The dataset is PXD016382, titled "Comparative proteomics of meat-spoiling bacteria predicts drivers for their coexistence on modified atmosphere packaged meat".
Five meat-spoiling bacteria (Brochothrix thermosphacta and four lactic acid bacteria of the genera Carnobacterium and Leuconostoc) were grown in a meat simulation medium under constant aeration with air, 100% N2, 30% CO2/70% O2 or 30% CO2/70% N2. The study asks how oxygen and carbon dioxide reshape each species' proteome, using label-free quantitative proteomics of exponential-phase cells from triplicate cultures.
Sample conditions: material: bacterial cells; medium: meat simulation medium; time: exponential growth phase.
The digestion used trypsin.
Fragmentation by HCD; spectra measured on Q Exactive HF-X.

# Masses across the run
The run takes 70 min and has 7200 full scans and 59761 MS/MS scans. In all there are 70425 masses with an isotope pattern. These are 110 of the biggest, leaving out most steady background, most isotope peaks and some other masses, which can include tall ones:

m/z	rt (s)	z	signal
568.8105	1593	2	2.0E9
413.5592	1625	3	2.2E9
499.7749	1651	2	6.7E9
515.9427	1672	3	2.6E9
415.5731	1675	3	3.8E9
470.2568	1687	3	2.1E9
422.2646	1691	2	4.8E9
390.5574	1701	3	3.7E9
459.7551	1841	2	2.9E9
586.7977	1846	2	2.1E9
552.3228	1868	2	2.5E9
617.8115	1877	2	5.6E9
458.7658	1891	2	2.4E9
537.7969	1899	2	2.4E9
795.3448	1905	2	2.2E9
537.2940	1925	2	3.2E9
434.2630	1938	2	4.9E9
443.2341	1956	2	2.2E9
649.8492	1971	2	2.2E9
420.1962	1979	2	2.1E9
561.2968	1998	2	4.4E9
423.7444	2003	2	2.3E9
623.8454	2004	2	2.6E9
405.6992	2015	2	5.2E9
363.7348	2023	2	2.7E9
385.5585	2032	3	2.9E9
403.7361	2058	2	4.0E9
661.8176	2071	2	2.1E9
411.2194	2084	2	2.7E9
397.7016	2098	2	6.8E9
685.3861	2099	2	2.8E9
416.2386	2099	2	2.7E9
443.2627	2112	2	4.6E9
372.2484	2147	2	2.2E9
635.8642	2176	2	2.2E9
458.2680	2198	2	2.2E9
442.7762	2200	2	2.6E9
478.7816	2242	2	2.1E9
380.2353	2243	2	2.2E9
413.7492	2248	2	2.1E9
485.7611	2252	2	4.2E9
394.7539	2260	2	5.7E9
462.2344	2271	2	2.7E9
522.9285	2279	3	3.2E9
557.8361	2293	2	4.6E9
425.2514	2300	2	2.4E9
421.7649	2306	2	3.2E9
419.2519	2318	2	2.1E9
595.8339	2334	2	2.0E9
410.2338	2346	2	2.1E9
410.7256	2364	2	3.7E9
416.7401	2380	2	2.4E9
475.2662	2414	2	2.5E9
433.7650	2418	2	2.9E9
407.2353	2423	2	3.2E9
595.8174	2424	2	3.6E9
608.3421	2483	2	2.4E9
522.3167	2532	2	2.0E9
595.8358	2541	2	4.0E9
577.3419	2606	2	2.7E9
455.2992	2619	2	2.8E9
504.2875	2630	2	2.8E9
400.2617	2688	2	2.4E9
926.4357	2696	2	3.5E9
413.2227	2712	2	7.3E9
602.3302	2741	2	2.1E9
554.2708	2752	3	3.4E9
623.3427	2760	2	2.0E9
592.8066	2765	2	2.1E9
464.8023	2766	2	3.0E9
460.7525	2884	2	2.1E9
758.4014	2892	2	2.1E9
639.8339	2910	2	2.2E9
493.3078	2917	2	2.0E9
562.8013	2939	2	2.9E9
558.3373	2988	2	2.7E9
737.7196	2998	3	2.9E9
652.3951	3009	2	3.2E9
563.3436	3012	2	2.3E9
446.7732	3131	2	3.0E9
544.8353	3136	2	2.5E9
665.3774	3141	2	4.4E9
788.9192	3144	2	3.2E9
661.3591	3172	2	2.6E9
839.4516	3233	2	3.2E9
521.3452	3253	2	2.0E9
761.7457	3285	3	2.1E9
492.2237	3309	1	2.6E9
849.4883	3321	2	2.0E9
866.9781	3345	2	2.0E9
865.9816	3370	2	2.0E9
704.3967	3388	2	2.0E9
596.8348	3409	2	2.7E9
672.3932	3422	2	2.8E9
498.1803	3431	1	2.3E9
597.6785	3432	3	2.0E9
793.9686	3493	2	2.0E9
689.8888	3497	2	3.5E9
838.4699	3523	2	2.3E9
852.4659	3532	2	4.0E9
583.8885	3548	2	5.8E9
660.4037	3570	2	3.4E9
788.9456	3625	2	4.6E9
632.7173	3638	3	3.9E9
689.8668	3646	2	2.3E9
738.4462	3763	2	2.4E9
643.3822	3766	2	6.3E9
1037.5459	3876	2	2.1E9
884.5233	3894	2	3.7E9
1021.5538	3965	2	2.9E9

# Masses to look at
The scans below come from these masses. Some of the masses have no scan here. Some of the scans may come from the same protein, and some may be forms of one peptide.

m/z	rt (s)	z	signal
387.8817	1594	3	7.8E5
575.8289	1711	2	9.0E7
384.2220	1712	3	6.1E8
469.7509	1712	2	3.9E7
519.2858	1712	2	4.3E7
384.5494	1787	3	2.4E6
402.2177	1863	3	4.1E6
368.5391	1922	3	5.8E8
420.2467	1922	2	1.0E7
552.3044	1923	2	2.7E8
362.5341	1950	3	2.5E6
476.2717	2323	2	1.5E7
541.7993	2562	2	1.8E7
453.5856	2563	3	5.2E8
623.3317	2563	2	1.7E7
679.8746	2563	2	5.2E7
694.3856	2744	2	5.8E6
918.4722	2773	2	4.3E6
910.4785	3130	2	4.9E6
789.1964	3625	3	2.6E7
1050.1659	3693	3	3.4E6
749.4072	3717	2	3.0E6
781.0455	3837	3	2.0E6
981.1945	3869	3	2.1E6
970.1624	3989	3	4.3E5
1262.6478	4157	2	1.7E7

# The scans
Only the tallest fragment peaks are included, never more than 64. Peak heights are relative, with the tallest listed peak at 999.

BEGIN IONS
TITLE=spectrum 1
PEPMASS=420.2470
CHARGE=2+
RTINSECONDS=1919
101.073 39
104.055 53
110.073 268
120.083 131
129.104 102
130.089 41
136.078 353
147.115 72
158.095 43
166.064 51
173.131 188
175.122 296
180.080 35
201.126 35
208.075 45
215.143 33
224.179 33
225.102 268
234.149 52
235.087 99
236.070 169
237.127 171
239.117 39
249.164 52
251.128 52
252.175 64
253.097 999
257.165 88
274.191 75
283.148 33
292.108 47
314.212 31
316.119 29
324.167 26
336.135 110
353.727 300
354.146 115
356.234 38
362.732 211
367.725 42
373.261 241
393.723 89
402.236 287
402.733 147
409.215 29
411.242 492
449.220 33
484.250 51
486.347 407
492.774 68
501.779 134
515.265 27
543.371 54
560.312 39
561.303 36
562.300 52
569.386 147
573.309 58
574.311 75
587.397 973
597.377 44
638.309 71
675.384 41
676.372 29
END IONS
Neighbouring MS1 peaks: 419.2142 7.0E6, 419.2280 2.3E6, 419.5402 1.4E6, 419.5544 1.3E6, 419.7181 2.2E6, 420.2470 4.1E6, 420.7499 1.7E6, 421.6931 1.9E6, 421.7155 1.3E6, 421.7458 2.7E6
Fragment ions: 110.073 imm H, 158.095 y1-NH3, 175.122 y1, 215.143 TI internal, 225.102 a2, 235.087 b2-H2O, 239.117 HT internal, 253.097 b2, 257.165 y2-NH3, 274.191 y2, 314.212 TIV internal, 336.135 b3-H2O, 353.727 y6-H2O^2, 354.146 b3, 356.234 y3-NH3, 362.732 y6^2, 373.261 y3, 411.242 precursor-H2O^2, 449.220 b4-H2O, 486.347 y4, 569.386 y5-H2O, 587.397 y5
Peptide call: DHTIVVR
Certainty: near certain, 99%

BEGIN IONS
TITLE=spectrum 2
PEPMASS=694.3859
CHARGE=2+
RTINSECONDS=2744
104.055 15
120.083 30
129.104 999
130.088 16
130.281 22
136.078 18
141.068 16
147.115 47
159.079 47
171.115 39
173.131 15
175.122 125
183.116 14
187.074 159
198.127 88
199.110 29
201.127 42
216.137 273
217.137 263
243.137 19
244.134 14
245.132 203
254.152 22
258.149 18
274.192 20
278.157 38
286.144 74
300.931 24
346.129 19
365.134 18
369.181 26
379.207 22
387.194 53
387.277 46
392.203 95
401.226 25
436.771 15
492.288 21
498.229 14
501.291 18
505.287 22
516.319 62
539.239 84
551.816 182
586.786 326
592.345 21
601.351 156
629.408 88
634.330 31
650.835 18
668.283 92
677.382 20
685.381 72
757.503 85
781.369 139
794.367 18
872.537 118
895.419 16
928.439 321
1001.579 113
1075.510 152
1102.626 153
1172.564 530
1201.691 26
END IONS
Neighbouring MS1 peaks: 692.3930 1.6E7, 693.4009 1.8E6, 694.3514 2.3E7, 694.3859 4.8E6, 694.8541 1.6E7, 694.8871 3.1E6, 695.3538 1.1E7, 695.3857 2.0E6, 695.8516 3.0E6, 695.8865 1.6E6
Fragment ions: 159.079 a2, 175.122 y1, 187.074 b2, 258.149 a3, 274.192 y2, 286.144 b3, 346.129 TED internal, 369.181 b4-H2O, 387.194 b4, 387.277 y3, 436.771 y7^2, 492.288 y8-H2O^2, 498.229 b5-H2O, 501.291 y8^2, 516.319 y4, 551.816 y9^2, 592.345 y10-H2O^2, 601.351 y10^2, 629.408 y5, 685.381 precursor-H2O^2, 757.503 y6, 872.537 y7, 1001.579 y8, 1102.626 y9, 1201.691 y10
Peptide call: GEVTEDKLEIVR
Certainty: near certain, 99%

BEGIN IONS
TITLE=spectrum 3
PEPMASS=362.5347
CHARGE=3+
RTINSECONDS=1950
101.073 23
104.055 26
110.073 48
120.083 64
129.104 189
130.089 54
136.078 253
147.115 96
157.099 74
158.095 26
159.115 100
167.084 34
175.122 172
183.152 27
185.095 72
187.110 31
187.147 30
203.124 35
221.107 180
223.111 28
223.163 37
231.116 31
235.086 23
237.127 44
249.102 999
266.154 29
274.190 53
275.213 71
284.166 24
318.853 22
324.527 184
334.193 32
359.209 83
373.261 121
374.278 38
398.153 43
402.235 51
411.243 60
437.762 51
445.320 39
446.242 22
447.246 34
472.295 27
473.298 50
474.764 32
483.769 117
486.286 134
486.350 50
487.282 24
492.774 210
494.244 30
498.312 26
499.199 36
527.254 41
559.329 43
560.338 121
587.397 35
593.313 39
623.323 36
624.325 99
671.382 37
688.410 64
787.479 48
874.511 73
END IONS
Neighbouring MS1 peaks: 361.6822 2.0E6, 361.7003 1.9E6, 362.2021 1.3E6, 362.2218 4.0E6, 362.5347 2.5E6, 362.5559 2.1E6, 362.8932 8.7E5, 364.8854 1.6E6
Compared with scan 1, the neutral mass is about 246.10 Da heavier. Recurring here: that scan's y1, y2, y3, y4 and y5. Shifted by that mass: scan 1's b2 to 499.199 (b4 here).
Fragment ions: 110.073 imm H, 136.078 imm Y, 158.095 y1-NH3, 175.122 y1, 237.127 a2, 274.190 y2, 373.261 y3, 398.153 YD(-h2o)H internal, 402.235 y7-H2O^2, 411.243 y7^2, 483.769 y8-H2O^2, 486.350 y4, 492.774 y8^2, 499.199 b4, 587.397 y5
Peptide call: TYD(-h2o)HTIVVR
Certainty: very likely, 85%

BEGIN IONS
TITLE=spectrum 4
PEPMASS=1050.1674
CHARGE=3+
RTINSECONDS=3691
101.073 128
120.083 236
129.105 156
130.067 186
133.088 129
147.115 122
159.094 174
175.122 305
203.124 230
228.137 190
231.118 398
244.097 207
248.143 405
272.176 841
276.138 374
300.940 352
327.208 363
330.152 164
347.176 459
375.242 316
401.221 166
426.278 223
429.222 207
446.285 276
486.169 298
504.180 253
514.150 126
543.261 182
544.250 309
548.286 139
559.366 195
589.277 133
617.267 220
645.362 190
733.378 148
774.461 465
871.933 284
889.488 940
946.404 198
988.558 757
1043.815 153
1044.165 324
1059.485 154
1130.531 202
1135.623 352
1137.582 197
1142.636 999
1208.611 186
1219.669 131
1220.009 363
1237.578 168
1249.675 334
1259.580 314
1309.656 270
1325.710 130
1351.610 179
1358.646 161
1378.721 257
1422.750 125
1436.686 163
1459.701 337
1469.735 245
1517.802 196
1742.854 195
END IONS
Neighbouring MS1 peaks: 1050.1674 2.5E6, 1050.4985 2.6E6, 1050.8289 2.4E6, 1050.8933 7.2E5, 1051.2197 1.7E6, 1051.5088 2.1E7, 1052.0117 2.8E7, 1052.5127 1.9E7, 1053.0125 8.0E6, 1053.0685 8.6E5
Fragment ions: 101.073 a1, 120.083 imm F, 159.094 imm W, 175.122 y1, 248.143 a2, 276.138 b2, 330.152 b3-NH3, 347.176 b3, 375.242 y3, 429.222 b4-NH3, 446.285 y4, 543.261 b5-H2O, 544.250 b5-NH3, 559.366 y5, 774.461 y7, 889.488 y8, 988.558 y9, 1044.165 precursor-NH3^3, 1135.623 y10, 1237.578 y21^2, 1249.675 y11, 1351.610 b23^2, 1378.721 y12, 1436.686 y25^2
Peptide call: QFAVDIC(cam)GC(cam)KGDWTMENFVDSQIASIR at M+1
Certainty: very likely, 90%

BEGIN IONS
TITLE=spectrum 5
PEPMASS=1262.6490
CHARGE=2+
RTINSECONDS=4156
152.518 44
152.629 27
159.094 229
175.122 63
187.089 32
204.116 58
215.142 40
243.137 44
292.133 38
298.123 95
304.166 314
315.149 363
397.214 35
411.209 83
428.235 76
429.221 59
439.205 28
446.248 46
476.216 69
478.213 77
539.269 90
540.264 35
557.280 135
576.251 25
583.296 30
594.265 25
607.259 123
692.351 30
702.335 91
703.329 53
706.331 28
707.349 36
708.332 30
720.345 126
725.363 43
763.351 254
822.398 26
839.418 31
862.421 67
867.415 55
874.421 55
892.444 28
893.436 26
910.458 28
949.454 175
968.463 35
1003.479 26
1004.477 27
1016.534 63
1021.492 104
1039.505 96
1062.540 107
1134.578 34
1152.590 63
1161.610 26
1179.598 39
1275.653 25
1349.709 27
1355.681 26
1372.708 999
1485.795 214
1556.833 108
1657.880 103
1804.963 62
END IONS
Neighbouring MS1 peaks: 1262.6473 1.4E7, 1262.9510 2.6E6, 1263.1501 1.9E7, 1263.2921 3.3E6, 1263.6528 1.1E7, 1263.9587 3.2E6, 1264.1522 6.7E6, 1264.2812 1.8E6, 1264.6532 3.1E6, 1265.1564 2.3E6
Fragment ions: 159.094 imm W, 175.122 y1, 215.142 a2, 243.137 b2, 292.133 QY internal, 304.166 y2, 315.149 WQ internal, 411.209 b3-H2O, 428.235 IWQ internal, 429.221 b3, 439.205 QYF internal, 476.216 y4, 478.213 WQY internal, 539.269 b4-H2O, 557.280 b4, 607.259 y5, 692.351 a5, 702.335 b5-H2O, 706.331 y6, 720.345 b5, 763.351 y7, 839.418 a6, 862.421 y8, 867.415 b6, 949.454 y9, 968.463 b7, 1021.492 b8-H2O, 1039.505 b8, 1062.540 y10, 1134.578 b9-H2O, 1152.590 b9, 1161.610 y11, 1275.653 y12, 1355.681 y13-NH3, 1372.708 y13, 1485.795 y14, 1556.833 y15, 1657.880 y16, 1804.963 y17
Peptide call: EIWQYFTALPNVLSVGVMGDER
Certainty: near certain, 99%

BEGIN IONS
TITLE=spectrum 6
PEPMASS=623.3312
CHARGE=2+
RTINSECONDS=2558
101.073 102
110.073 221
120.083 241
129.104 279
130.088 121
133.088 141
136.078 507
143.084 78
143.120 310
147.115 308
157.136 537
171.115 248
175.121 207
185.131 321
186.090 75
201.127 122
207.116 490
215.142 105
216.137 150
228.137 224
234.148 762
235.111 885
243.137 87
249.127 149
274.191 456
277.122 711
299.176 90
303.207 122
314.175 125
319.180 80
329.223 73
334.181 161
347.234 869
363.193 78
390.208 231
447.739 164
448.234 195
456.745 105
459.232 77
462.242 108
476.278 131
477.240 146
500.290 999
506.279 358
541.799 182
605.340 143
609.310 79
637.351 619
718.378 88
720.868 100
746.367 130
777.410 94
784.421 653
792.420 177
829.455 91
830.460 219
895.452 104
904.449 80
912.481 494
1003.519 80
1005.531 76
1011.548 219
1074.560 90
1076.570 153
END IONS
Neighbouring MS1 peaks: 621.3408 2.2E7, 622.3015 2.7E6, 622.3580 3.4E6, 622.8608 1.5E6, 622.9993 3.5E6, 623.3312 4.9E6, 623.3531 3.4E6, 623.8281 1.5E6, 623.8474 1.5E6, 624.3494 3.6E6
Fragment ions: 101.073 imm Q, 110.073 imm H, 120.083 imm F, 136.078 imm Y, 143.120 AV-CO internal, 171.115 AV internal, 175.121 y1, 207.116 a2, 228.137 VQ internal, 235.111 b2, 274.191 y2, 299.176 AVQ internal, 319.180 y5^2, 334.181 b3, 447.739 y7-H2O^2, 448.234 y7-NH3^2, 456.745 y7^2, 462.242 b4, 500.290 y4, 506.279 y8^2, 541.799 y9^2, 609.310 b5, 637.351 y5, 718.378 a6, 746.367 b6, 784.421 y6, 895.452 y7-NH3, 912.481 y7, 1011.548 y8
Peptide call: YAVQFHPEVR
Certainty: near certain, 99%

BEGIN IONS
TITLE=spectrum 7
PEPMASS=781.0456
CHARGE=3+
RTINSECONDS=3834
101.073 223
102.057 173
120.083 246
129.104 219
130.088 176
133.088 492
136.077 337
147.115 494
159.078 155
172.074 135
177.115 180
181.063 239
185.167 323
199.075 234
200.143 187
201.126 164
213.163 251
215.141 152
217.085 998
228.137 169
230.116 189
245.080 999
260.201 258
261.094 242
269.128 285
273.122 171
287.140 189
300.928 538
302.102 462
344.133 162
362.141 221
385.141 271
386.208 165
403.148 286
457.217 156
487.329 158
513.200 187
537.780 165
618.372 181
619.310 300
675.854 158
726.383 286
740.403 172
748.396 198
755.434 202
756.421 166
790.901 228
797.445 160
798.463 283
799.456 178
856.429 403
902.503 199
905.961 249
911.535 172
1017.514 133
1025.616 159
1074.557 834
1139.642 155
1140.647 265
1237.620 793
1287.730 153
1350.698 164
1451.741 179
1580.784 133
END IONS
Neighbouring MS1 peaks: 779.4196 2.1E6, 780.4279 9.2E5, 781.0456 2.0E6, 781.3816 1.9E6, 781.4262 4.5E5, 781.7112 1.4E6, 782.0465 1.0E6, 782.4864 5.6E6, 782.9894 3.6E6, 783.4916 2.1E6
Fragment ions: 101.073 imm Q, 102.057 imm E, 120.083 imm F, 129.104 y1-H2O, 130.088 y1-NH3, 136.077 imm Y, 147.115 y1, 159.078 GT internal, 200.143 QV-CO internal, 215.141 TL internal, 217.085 a2, 228.137 QV internal, 230.116 TQ internal, 245.080 b2, 260.201 y2, 261.094 ME internal, 269.128 GTQ-H2O internal, 287.140 GTQ internal, 302.102 b3, 344.133 MET-H2O internal, 362.141 MET internal, 385.141 b4-H2O, 386.208 GTQV internal, 403.148 b4, 487.329 y4, 513.200 b5-H2O, 537.780 y9^2, 618.372 y5, 619.310 y10^2, 675.854 y11^2, 726.383 y12^2, 755.434 y6, 790.901 y13^2, 856.429 y14^2, 902.503 y7, 905.961 y15^2, 1074.557 y9, 1237.620 y10, 1350.698 y11, 1451.741 y12, 1580.784 y13
Peptide call: DEGTQVMETLYGDFHMNIIK
Certainty: near certain, 99%

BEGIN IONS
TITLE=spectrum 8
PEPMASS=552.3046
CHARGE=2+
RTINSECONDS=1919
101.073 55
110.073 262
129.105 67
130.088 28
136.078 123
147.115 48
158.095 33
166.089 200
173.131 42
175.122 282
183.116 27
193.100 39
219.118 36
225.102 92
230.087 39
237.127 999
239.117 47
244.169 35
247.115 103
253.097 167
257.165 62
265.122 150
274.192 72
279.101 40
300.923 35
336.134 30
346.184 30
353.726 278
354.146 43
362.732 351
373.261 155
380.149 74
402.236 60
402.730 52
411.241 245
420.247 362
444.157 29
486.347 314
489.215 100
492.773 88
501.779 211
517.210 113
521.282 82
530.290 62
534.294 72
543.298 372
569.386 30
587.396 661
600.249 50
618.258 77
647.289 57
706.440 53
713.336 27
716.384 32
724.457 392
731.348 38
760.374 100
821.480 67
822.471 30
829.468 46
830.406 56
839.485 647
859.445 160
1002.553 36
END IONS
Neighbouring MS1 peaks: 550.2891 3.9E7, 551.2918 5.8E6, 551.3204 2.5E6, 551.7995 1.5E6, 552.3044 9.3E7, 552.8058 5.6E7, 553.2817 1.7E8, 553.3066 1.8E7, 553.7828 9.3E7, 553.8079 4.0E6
Relative to scan 3, the neutral mass is about 18.01 Da heavier. Shared peaks include that scan's y1, y2, y3, y4 and y5. Moved by the same mass, divided by the ion's charge: scan 3's b4 to 517.210, y7^2 to 420.247, y8^2 to 501.779.
Fragment ions: 110.073 imm H, 136.078 imm Y, 158.095 y1-NH3, 175.122 y1, 225.102 DH-CO internal, 237.127 a2, 239.117 HT internal, 253.097 DH internal, 257.165 y2-NH3, 265.122 b2, 274.192 y2, 279.101 YD internal, 336.134 DHT-H2O internal, 353.726 y6-H2O^2, 354.146 DHT internal, 362.732 y6^2, 373.261 y3, 380.149 b3, 411.241 y7-H2O^2, 420.247 y7^2, 486.347 y4, 489.215 a4, 492.773 y8-H2O^2, 501.779 y8^2, 517.210 b4, 543.298 precursor-H2O^2, 569.386 y5-H2O, 587.396 y5, 600.249 b5-H2O, 618.258 b5, 706.440 y6-H2O, 713.336 b6-H2O, 724.457 y6, 731.348 b6, 821.480 y7-H2O, 839.485 y7, 1002.553 y8
Peptide call: TYDHTIVVR
Certainty: near certain, 99%
Further peaks fit a co-eluting peptide: VM(ox)VIC(cam)ENPK (2+), giving 147.115 y1, 244.169 y2, 247.115 b2, 346.184 b3, 647.289 y5, 760.374 y6, 859.445 y7

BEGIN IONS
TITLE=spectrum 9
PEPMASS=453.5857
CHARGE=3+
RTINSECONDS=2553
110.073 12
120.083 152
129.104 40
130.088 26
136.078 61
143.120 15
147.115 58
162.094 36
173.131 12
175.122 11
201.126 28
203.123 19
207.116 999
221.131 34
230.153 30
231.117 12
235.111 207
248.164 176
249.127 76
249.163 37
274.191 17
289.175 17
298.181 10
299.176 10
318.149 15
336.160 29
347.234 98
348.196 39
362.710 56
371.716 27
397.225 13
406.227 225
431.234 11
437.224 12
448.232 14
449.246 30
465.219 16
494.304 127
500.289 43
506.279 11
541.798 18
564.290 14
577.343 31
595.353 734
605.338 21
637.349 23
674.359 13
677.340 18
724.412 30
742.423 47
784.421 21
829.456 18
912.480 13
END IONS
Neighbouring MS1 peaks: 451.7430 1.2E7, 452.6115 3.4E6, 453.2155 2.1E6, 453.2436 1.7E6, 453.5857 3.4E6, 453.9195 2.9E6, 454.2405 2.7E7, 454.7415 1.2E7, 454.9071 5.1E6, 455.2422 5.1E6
Compared with scan 6, this peptide measures about 113.09 Da heavier. The two peak together, so the shorter may have broken off the longer in the ion source. The peaks in common include scan 6's y1, y2, y4, y5, y6, y7, y8^2 and y9^2. Moved by the same mass: that scan's b2 to 348.196 (b3 here).
Fragment ions: 110.073 imm H, 120.083 imm F, 136.078 imm Y, 175.122 y1, 249.163 a2, 274.191 y2, 348.196 b3, 448.232 y7-NH3^2, 500.289 y4, 506.279 y8^2, 541.798 y9^2, 637.349 y5, 784.421 y6, 912.480 y7
Peptide call: IYAVQFHPEVR
Certainty: very likely, 90%

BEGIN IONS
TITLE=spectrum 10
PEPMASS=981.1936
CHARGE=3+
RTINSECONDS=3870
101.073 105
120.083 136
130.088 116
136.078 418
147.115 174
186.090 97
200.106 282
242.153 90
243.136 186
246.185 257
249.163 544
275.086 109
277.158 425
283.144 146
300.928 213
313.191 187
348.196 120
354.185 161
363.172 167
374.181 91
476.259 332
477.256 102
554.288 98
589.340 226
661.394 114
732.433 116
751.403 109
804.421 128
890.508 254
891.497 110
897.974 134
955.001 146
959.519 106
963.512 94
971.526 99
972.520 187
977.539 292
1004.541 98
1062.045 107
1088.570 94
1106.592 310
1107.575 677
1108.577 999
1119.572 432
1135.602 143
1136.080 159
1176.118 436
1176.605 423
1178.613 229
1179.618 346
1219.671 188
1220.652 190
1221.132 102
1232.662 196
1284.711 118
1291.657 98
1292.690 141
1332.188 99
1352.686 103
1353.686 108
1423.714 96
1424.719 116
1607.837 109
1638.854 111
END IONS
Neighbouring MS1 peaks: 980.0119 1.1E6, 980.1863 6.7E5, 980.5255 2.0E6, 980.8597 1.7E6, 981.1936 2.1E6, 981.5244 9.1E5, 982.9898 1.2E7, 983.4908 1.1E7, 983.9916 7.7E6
Fragment ions: 101.073 imm Q, 120.083 imm F, 130.088 y1-NH3, 136.078 imm Y, 147.115 y1, 661.394 y6, 732.433 y7, 890.508 y9, 959.519 y10-H2O, 972.520 b9, 977.539 y10, 1088.570 y11-H2O, 1106.592 y11, 1219.671 y12
Peptide call: LNGVEFLAQGTLYTDVIESGTATAQTIK at M+1
Certainty: very likely, 85%

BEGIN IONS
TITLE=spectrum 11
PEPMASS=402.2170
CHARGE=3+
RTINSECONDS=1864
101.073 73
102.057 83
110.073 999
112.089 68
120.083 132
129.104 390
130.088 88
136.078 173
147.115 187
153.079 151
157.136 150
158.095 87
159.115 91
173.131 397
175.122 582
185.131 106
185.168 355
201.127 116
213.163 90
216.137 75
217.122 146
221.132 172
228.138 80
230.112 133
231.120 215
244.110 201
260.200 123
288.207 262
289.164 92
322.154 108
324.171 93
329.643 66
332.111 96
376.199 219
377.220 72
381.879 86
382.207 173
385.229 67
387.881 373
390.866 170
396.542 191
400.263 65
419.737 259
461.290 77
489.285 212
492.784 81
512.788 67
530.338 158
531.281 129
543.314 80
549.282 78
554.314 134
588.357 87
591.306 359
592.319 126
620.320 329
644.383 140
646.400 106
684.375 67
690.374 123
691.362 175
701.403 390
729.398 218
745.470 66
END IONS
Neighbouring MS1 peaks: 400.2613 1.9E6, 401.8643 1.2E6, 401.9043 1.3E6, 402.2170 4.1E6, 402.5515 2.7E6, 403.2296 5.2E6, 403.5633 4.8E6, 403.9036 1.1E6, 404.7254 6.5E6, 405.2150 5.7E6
Fragment ions: 102.057 imm E, 110.073 imm H, 112.089 imm R-NH3, 153.079 a1, 158.095 y1-NH3, 175.122 y1, 288.207 y2, 324.171 SVH internal, 329.643 b6-NH3^2, 396.542 precursor-NH3^3, 419.737 y7^2, 512.788 y9^2, 530.338 y4, 644.383 y5, 684.375 y6-NH3, 701.403 y6
Peptide call: (carb)-HSVHGNELLR
Certainty: likely, 80%

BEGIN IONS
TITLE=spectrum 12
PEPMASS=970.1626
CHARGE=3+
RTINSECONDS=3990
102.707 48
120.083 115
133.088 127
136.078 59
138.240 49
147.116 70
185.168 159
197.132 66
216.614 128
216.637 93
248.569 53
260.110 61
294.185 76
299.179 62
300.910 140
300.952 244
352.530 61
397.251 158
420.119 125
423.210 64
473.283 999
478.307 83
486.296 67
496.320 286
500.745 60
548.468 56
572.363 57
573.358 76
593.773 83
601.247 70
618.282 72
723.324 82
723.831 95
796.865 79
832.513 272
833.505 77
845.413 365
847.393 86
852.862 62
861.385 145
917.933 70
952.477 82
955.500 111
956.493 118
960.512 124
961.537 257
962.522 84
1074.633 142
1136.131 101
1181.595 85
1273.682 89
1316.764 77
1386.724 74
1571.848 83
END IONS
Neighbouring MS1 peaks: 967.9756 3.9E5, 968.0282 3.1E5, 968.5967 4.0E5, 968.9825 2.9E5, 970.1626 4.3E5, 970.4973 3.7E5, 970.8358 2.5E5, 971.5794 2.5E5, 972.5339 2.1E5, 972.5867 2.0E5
Fragment ions: 120.083 imm F, 147.116 y1, 260.110 b4^2, 294.185 y2, 423.210 b8^2, 593.773 b11^2, 618.282 b5, 723.324 b13^2, 723.831 b13^2 13C, 796.865 b14^2, 845.413 b8, 852.862 b15-NH3^2, 861.385 b15^2, 917.933 b16^2, 1074.633 y9, 1316.764 y11
Peptide call: (carb)-SHHNVGGLPEDMQFELIEPLNTLFK
Certainty: long shot, 30%

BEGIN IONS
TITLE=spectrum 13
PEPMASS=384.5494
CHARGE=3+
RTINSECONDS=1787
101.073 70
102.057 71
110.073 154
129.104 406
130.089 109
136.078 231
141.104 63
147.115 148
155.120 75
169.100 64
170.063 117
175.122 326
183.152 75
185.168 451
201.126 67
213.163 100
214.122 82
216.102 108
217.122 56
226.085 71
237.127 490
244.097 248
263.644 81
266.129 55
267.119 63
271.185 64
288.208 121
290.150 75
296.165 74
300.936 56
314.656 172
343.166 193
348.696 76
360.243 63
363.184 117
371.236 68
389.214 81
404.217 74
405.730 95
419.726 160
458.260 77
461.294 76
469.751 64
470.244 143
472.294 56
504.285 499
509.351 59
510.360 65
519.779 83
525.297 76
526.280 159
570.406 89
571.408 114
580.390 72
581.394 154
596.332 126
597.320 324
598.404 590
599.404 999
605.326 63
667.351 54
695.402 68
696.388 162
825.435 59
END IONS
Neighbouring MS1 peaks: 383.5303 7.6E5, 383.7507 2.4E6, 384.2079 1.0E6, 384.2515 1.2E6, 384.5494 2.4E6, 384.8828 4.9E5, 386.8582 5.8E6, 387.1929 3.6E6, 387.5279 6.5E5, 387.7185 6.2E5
Fragment ions: 102.057 imm E, 110.073 imm H, 175.122 y1, 185.168 a2, 213.163 b2, 263.644 y4^2, 290.150 y2, 343.166 VNE internal, 348.696 y6^2, 389.214 y3, 404.217 y7-H2O^2, 470.244 y8^2, 519.779 y9^2, 526.280 y4, 597.320 y5, 696.388 y6, 825.435 y7
Peptide call: IVNEVAHVN(deam)R
Certainty: near certain, 99%

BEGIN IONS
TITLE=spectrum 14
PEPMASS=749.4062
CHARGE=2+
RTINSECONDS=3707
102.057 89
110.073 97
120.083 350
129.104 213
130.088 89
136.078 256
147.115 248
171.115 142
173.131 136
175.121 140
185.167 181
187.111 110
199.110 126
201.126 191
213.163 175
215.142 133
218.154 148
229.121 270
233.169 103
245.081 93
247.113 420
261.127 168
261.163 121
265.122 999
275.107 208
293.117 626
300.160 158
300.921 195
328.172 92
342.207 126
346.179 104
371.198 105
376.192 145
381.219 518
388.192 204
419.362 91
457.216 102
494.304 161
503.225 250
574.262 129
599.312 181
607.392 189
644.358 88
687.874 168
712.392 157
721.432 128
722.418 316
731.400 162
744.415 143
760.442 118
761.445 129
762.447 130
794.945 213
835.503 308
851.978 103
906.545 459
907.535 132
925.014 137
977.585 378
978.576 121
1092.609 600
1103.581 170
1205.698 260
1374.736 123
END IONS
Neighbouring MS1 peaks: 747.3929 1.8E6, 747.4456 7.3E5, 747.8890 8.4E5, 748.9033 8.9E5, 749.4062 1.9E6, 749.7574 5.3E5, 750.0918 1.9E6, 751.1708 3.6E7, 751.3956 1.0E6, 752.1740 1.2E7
Fragment ions: 102.057 a1, 129.104 y1-H2O, 130.088 y1-NH3, 136.078 imm Y, 147.115 y1, 201.126 y2-NH3, 218.154 y2, 229.121 LD internal, 265.122 a2, 275.107 b2-H2O, 293.117 b2, 300.160 LDA internal, 342.207 LDL internal, 371.198 LDAA internal, 381.219 y3, 388.192 b3-H2O, 494.304 y4, 503.225 b4-H2O, 574.262 b5-H2O, 607.392 y5, 722.418 y6, 835.503 y7, 906.545 y8, 977.585 y9, 1092.609 y10, 1205.698 y11
Peptide call: EYLDAALDLIYAK
Certainty: near certain, 99%

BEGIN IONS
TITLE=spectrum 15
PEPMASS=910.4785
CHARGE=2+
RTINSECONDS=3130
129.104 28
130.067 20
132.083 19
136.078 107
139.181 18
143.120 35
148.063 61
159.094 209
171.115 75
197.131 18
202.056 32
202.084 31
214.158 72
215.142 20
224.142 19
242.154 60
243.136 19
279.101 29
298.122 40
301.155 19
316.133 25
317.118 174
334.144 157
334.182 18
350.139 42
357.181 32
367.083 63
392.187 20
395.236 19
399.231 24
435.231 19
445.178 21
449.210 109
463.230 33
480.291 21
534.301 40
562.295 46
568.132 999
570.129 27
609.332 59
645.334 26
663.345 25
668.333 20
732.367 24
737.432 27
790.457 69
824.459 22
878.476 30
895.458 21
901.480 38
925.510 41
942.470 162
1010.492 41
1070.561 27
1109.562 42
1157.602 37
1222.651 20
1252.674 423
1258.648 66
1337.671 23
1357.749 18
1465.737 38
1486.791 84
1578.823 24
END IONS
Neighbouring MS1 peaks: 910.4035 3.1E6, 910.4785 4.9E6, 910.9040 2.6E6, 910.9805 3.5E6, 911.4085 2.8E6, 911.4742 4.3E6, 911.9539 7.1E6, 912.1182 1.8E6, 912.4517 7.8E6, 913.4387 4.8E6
Fragment ions: 136.078 imm Y, 143.120 a2, 148.063 y1, 159.094 imm W, 171.115 b2, 316.133 y2-H2O, 334.144 y2, 334.182 b3, 350.139 AYD internal, 392.187 YDI internal, 445.178 y3-H2O, 449.210 b4, 480.291 PPATI internal, 534.301 a5, 562.295 b5, 609.332 PPATIE internal, 645.334 b6-H2O, 663.345 b6, 732.367 b7-H2O, 878.476 b8, 942.470 y8, 1070.561 y9, 1157.602 y10, 1258.648 y11, 1357.749 b13, 1486.791 b14
Peptide call: VAYDITSKPPATIEWE
Certainty: very likely, 90%

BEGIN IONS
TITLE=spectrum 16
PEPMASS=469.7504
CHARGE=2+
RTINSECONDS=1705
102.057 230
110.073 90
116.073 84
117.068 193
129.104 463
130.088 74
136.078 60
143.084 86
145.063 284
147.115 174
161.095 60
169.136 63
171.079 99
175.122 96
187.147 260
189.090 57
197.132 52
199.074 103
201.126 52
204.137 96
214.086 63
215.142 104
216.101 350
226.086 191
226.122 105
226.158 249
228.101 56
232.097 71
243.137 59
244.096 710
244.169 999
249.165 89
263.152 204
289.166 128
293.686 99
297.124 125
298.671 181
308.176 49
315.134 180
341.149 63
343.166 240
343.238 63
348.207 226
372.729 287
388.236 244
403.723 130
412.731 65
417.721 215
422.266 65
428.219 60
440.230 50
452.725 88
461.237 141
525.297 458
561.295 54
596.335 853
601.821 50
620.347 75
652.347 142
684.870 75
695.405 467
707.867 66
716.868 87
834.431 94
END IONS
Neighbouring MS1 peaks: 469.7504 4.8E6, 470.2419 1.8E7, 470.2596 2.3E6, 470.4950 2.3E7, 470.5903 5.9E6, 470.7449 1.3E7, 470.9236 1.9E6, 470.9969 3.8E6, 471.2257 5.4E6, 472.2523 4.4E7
Fragment ions: 102.057 imm E, 110.073 imm H, 175.122 y1, 216.101 a2, 226.086 b2-H2O, 244.096 b2, 263.152 y4^2, 289.166 y2, 298.671 y5^2, 308.176 VAH internal, 343.166 b3, 348.207 y6^2, 388.236 y3, 403.723 y7-H2O^2, 412.731 y7^2, 461.237 precursor-NH3^2, 525.297 y4, 596.335 y5, 695.405 y6
Peptide call: NEVAHVNR
Certainty: near certain, 99%

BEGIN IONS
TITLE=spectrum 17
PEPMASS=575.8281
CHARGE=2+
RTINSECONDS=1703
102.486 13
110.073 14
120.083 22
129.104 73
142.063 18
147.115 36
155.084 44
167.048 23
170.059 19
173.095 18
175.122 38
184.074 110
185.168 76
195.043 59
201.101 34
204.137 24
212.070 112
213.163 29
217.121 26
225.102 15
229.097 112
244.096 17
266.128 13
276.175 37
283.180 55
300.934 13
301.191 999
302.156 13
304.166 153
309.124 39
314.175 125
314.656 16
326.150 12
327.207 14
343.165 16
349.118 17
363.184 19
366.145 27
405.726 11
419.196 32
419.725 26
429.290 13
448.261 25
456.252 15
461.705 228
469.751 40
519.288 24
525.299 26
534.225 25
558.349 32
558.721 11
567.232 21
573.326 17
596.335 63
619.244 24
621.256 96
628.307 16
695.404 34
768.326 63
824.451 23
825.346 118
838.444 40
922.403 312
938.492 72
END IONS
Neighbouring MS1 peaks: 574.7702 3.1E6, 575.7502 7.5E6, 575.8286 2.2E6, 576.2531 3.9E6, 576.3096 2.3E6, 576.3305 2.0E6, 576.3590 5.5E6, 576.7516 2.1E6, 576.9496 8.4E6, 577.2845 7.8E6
Against scan 13, this peptide measures about 0.98 Da lighter. The peaks in common include that scan's b2 and y1. Moved by the same mass, divided by the ion's charge: scan 13's y4 to 525.299, y5 to 596.335, y6 to 695.404, y7 to 824.451, y8^2 to 469.751.
Fragment ions: 110.073 imm H, 175.122 y1, 185.168 a2, 213.163 b2, 327.207 b3, 456.252 b4, 469.751 y8^2, 519.288 y9^2, 525.299 y4, 596.335 y5, 695.404 y6, 824.451 y7, 938.492 y8
Peptide call: IVNEVAHVNR
Certainty: very likely, 90%
Further peaks fit a co-eluting peptide: NNPGFSDDER (2+), giving 229.097 b2, 304.166 y2, 326.150 b3, 419.196 y3, 534.225 y4, 621.256 y5, 768.326 y6, 825.346 y7, 922.403 y8

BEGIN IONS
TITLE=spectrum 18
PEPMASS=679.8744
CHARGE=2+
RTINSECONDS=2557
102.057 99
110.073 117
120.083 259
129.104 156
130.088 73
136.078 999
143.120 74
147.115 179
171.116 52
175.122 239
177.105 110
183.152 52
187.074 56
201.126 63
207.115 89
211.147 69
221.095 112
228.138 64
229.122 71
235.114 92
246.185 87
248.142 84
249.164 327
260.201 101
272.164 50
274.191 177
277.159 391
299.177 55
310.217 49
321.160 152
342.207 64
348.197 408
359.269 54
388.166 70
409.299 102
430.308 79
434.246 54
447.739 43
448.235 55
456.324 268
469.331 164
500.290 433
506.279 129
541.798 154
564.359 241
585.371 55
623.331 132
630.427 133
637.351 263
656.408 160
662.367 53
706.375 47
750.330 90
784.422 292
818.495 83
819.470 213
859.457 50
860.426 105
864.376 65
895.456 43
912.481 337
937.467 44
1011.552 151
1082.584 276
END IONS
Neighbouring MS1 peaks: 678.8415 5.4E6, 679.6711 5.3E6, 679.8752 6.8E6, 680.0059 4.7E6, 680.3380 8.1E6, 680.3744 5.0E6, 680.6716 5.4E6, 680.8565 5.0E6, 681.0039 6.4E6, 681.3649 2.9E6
The same neutral mass as scan 9, in a different charge state and at about the same time. Shared peaks include that scan's y1, y2, y4, y5, y6, y7, y8^2 and y9^2.
Fragment ions: 102.057 imm E, 110.073 imm H, 120.083 imm F, 136.078 imm Y, 143.120 AV-CO internal, 171.116 AV internal, 175.122 y1, 201.126 EV-CO internal, 228.138 VQ internal, 229.122 EV internal, 249.164 a2, 274.191 y2, 277.159 b2, 299.177 AVQ internal, 348.197 b3, 447.739 y7-H2O^2, 448.235 y7-NH3^2, 500.290 y4, 506.279 y8^2, 541.798 y9^2, 623.331 y10^2, 637.351 y5, 784.422 y6, 859.457 b7, 895.456 y7-NH3, 912.481 y7, 1011.552 y8, 1082.584 y9
Peptide call: IYAVQFHPEVR
Certainty: near certain, 99%
Further peaks fit a co-eluting peptide: SYHYGAANEGGNGMTVAVLK (3+), giving 147.115 y1, 260.201 y2, 359.269 y3, 388.166 b3, 430.308 y4, 630.427 y6, 750.330 b7, 818.495 y8, 864.376 b8

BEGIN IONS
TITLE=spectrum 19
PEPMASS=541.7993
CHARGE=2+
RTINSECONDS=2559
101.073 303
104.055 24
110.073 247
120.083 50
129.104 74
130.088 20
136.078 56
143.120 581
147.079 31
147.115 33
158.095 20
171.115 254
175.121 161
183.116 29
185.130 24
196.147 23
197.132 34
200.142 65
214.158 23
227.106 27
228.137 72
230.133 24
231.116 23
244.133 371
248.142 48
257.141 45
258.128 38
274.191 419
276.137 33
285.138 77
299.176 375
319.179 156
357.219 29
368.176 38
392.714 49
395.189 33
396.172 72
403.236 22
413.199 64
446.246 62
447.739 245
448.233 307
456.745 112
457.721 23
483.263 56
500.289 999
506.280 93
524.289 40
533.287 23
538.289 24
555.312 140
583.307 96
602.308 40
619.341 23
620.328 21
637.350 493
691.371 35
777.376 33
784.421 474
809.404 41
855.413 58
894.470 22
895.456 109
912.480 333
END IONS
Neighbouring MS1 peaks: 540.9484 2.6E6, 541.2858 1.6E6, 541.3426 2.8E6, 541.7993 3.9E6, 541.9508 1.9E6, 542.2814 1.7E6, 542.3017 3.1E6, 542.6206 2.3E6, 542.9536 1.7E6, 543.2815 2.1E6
Relative to scan 6, the neutral mass is about 163.06 Da lighter. The two peak together, so the shorter may have broken off the longer in the ion source. The peaks in common include scan 6's y2, y4, y5, y5^2, y6, y7, y7^2 and y8^2. Shifted by that mass: scan 6's b3 to 171.115 (b2 here), b4 to 299.176 (b3 here), b5 to 446.246 (b4 here), b6 to 583.307 (b5 here).
Fragment ions: 101.073 imm Q, 110.073 imm H, 120.083 imm F, 143.120 a2, 158.095 y1-NH3, 171.115 b2, 175.121 y1, 200.142 VQ-CO internal, 227.106 PE internal, 228.137 VQ internal, 248.142 QF-CO internal, 257.141 FH-CO internal, 274.191 y2, 276.137 QF internal, 285.138 FH internal, 299.176 b3, 319.179 y5^2, 392.714 y6^2, 403.236 y3, 413.199 QFH internal, 446.246 b4, 447.739 y7-H2O^2, 448.233 y7-NH3^2, 456.745 y7^2, 483.263 y4-NH3, 500.289 y4, 506.280 y8^2, 533.287 precursor-NH3^2, 555.312 a5, 583.307 b5, 619.341 y5-H2O, 620.328 y5-NH3, 637.350 y5, 784.421 y6, 809.404 b7, 894.470 y7-H2O, 895.456 y7-NH3, 912.480 y7
Peptide call: AVQFHPEVR
Certainty: near certain, 99%

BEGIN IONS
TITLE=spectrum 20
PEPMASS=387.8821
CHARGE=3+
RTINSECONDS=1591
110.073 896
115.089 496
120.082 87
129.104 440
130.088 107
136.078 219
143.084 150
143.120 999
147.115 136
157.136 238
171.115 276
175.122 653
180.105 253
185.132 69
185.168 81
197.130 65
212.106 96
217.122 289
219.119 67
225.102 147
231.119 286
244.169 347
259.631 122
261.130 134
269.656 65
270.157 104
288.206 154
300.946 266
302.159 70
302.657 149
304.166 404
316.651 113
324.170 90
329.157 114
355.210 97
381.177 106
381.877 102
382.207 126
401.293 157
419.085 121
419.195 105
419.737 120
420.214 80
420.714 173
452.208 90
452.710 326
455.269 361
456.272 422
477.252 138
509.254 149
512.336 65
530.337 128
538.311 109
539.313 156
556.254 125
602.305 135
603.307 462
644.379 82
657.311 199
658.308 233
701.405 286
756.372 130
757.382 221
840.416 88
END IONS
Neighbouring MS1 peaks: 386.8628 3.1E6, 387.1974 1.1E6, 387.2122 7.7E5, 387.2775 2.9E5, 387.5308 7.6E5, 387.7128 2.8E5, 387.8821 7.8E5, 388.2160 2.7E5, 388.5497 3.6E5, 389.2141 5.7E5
Fragment ions: 110.073 imm H, 175.122 y1, 225.102 b2, 231.119 b4^2, 259.631 b5^2, 288.206 y2, 316.651 b6^2, 324.170 b3, 381.177 b7^2, 381.877 precursor-H2O^3, 382.207 precursor-NH3^3, 401.293 y3, 419.737 y7^2, 530.337 y4, 644.379 y5, 701.405 y6
Peptide call: HSVHGNELLR
Certainty: near certain, 99%

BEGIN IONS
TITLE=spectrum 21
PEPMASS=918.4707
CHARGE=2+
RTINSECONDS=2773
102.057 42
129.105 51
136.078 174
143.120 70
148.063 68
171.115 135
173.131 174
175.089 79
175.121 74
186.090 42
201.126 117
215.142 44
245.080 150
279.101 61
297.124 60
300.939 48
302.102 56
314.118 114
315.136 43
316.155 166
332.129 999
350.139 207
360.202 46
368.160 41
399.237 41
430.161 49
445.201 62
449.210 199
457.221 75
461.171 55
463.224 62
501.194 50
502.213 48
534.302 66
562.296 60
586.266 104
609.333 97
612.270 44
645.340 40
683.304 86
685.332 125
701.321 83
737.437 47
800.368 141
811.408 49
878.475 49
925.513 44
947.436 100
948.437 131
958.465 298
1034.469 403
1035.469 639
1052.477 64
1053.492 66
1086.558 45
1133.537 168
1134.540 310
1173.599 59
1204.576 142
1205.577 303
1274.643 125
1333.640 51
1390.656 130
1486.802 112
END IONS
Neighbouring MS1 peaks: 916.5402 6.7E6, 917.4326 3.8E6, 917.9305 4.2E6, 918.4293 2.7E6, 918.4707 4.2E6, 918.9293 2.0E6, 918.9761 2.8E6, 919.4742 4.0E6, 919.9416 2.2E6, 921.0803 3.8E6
Compared with scan 15, this peptide measures about 15.98 Da heavier. The peaks in common include scan 15's b2, b4, b5, b8, b14 and y1. Shifted by that mass: scan 15's y8 to 958.465, y9 to 1086.558, y10 to 1173.599, y11 to 1274.643.
Fragment ions: 102.057 imm E, 136.078 imm Y, 143.120 a2, 148.063 y1, 171.115 b2, 332.129 y2-H2O, 350.139 y2, 449.210 b4, 461.171 y3-H2O, 463.224 AYDI internal, 534.302 a5, 562.296 b5, 609.333 PPATIE internal, 645.340 b6-H2O, 878.475 b8, 958.465 y8, 1086.558 y9, 1173.599 y10, 1274.643 y11, 1486.802 b14
Peptide call: VAYDITSKPPATIEW(ox)E
Certainty: very likely, 90%

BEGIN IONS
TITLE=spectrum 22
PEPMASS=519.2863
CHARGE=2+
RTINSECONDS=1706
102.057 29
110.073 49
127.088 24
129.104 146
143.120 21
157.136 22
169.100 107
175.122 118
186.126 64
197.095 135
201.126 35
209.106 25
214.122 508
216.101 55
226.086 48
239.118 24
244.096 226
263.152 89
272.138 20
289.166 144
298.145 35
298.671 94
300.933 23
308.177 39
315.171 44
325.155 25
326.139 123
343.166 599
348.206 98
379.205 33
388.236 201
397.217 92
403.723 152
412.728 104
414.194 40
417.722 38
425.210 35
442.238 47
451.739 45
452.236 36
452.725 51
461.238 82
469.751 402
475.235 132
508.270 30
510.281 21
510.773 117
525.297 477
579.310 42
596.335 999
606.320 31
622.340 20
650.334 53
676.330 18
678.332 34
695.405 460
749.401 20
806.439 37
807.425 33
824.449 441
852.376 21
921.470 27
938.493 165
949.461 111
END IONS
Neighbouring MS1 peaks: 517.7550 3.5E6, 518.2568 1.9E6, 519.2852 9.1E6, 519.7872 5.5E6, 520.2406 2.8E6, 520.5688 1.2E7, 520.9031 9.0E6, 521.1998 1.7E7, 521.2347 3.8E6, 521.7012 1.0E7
Relative to scan 16, the neutral mass is about 99.07 Da heavier. The two peak together, so the shorter may have broken off the longer in the ion source. The peaks in common include scan 16's y3, y4, y4^2, y5, y5^2, y6, y6^2 and y7^2. Moved by the same mass: scan 16's b2 to 343.166 (b3 here), b3 to 442.238 (b4 here).
Fragment ions: 102.057 imm E, 110.073 imm H, 175.122 y1, 186.126 a2, 197.095 b2-NH3, 209.106 AH internal, 214.122 b2, 216.101 NE-CO internal, 226.086 NE-H2O internal, 244.096 NE internal, 263.152 y4^2, 272.138 y2-NH3, 289.166 y2, 298.671 y5^2, 308.177 VAH internal, 315.171 a3, 325.155 b3-H2O, 326.139 b3-NH3, 343.166 b3, 348.206 y6^2, 388.236 y3, 403.723 y7-H2O^2, 412.728 y7^2, 425.210 b4-NH3, 442.238 b4, 461.238 y8-NH3^2, 469.751 y8^2, 508.270 y4-NH3, 510.281 precursor-H2O^2, 510.773 precursor-NH3^2, 525.297 y4, 579.310 y5-NH3, 596.335 y5, 622.340 a6, 650.334 b6, 695.405 y6, 749.401 b7, 806.439 y7-H2O, 807.425 y7-NH3, 824.449 y7, 921.470 y8-NH3, 938.493 y8
Peptide call: VNEVAHVNR
Certainty: near certain, 99%

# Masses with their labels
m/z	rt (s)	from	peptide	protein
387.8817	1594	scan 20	HSVHGNELLR	guaA
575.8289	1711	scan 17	IVNEVAHVNR	guaA
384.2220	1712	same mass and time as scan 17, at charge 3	IVNEVAHVNR	guaA
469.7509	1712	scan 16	NEVAHVNR	guaA
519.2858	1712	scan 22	VNEVAHVNR	guaA
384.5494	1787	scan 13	IVNEVAHVN(deam)R	guaA
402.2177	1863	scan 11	(carb)-HSVHGNELLR (uncertain)	guaA, if the peptide is right
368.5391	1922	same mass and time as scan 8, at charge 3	TYDHTIVVR	guaA
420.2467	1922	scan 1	DHTIVVR	guaA
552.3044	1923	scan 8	TYDHTIVVR	guaA
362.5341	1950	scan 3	TYD(-h2o)HTIVVR	guaA
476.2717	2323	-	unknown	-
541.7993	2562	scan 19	AVQFHPEVR	guaA
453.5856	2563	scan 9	IYAVQFHPEVR	guaA
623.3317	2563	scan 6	YAVQFHPEVR	guaA
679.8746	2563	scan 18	IYAVQFHPEVR	guaA
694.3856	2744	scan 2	GEVTEDKLEIVR	guaA
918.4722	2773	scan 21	VAYDITSKPPATIEW(ox)E	guaA
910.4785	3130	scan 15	VAYDITSKPPATIEWE	guaA
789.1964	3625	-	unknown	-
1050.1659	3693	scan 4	QFAVDIC(cam)GC(cam)KGDWTMENFVDSQIASIR at M+1	guaA
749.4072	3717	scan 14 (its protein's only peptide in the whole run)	EYLDAALDLIYAK	Protein-tyrosine-phosphatase (A0A1D2L2Z5) (rests on one peptide)
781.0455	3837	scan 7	DEGTQVMETLYGDFHMNIIK	guaA
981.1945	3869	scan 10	LNGVEFLAQGTLYTDVIESGTATAQTIK at M+1	guaA
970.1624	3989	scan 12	(carb)-SHHNVGGLPEDMQFELIEPLNTLFK (only a guess)	guaA, if the peptide is right
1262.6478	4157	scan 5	EIWQYFTALPNVLSVGVMGDER	guaA

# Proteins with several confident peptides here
- Scans 1, 2, 3, 4, 5, 6, 7, 8, 9, 10, 13, 15, 16, 17, 18, 19, 20, 21 and 22: 15 peptides of GMP synthase [glutamine-hydrolyzing] (guaA, A0A1D2LS55). These scans cover residues 164-211, 257-276, 315-342, 400-411, 429-459 and 486-511 of its 511 residues. Scans 11 and 12 may belong here too.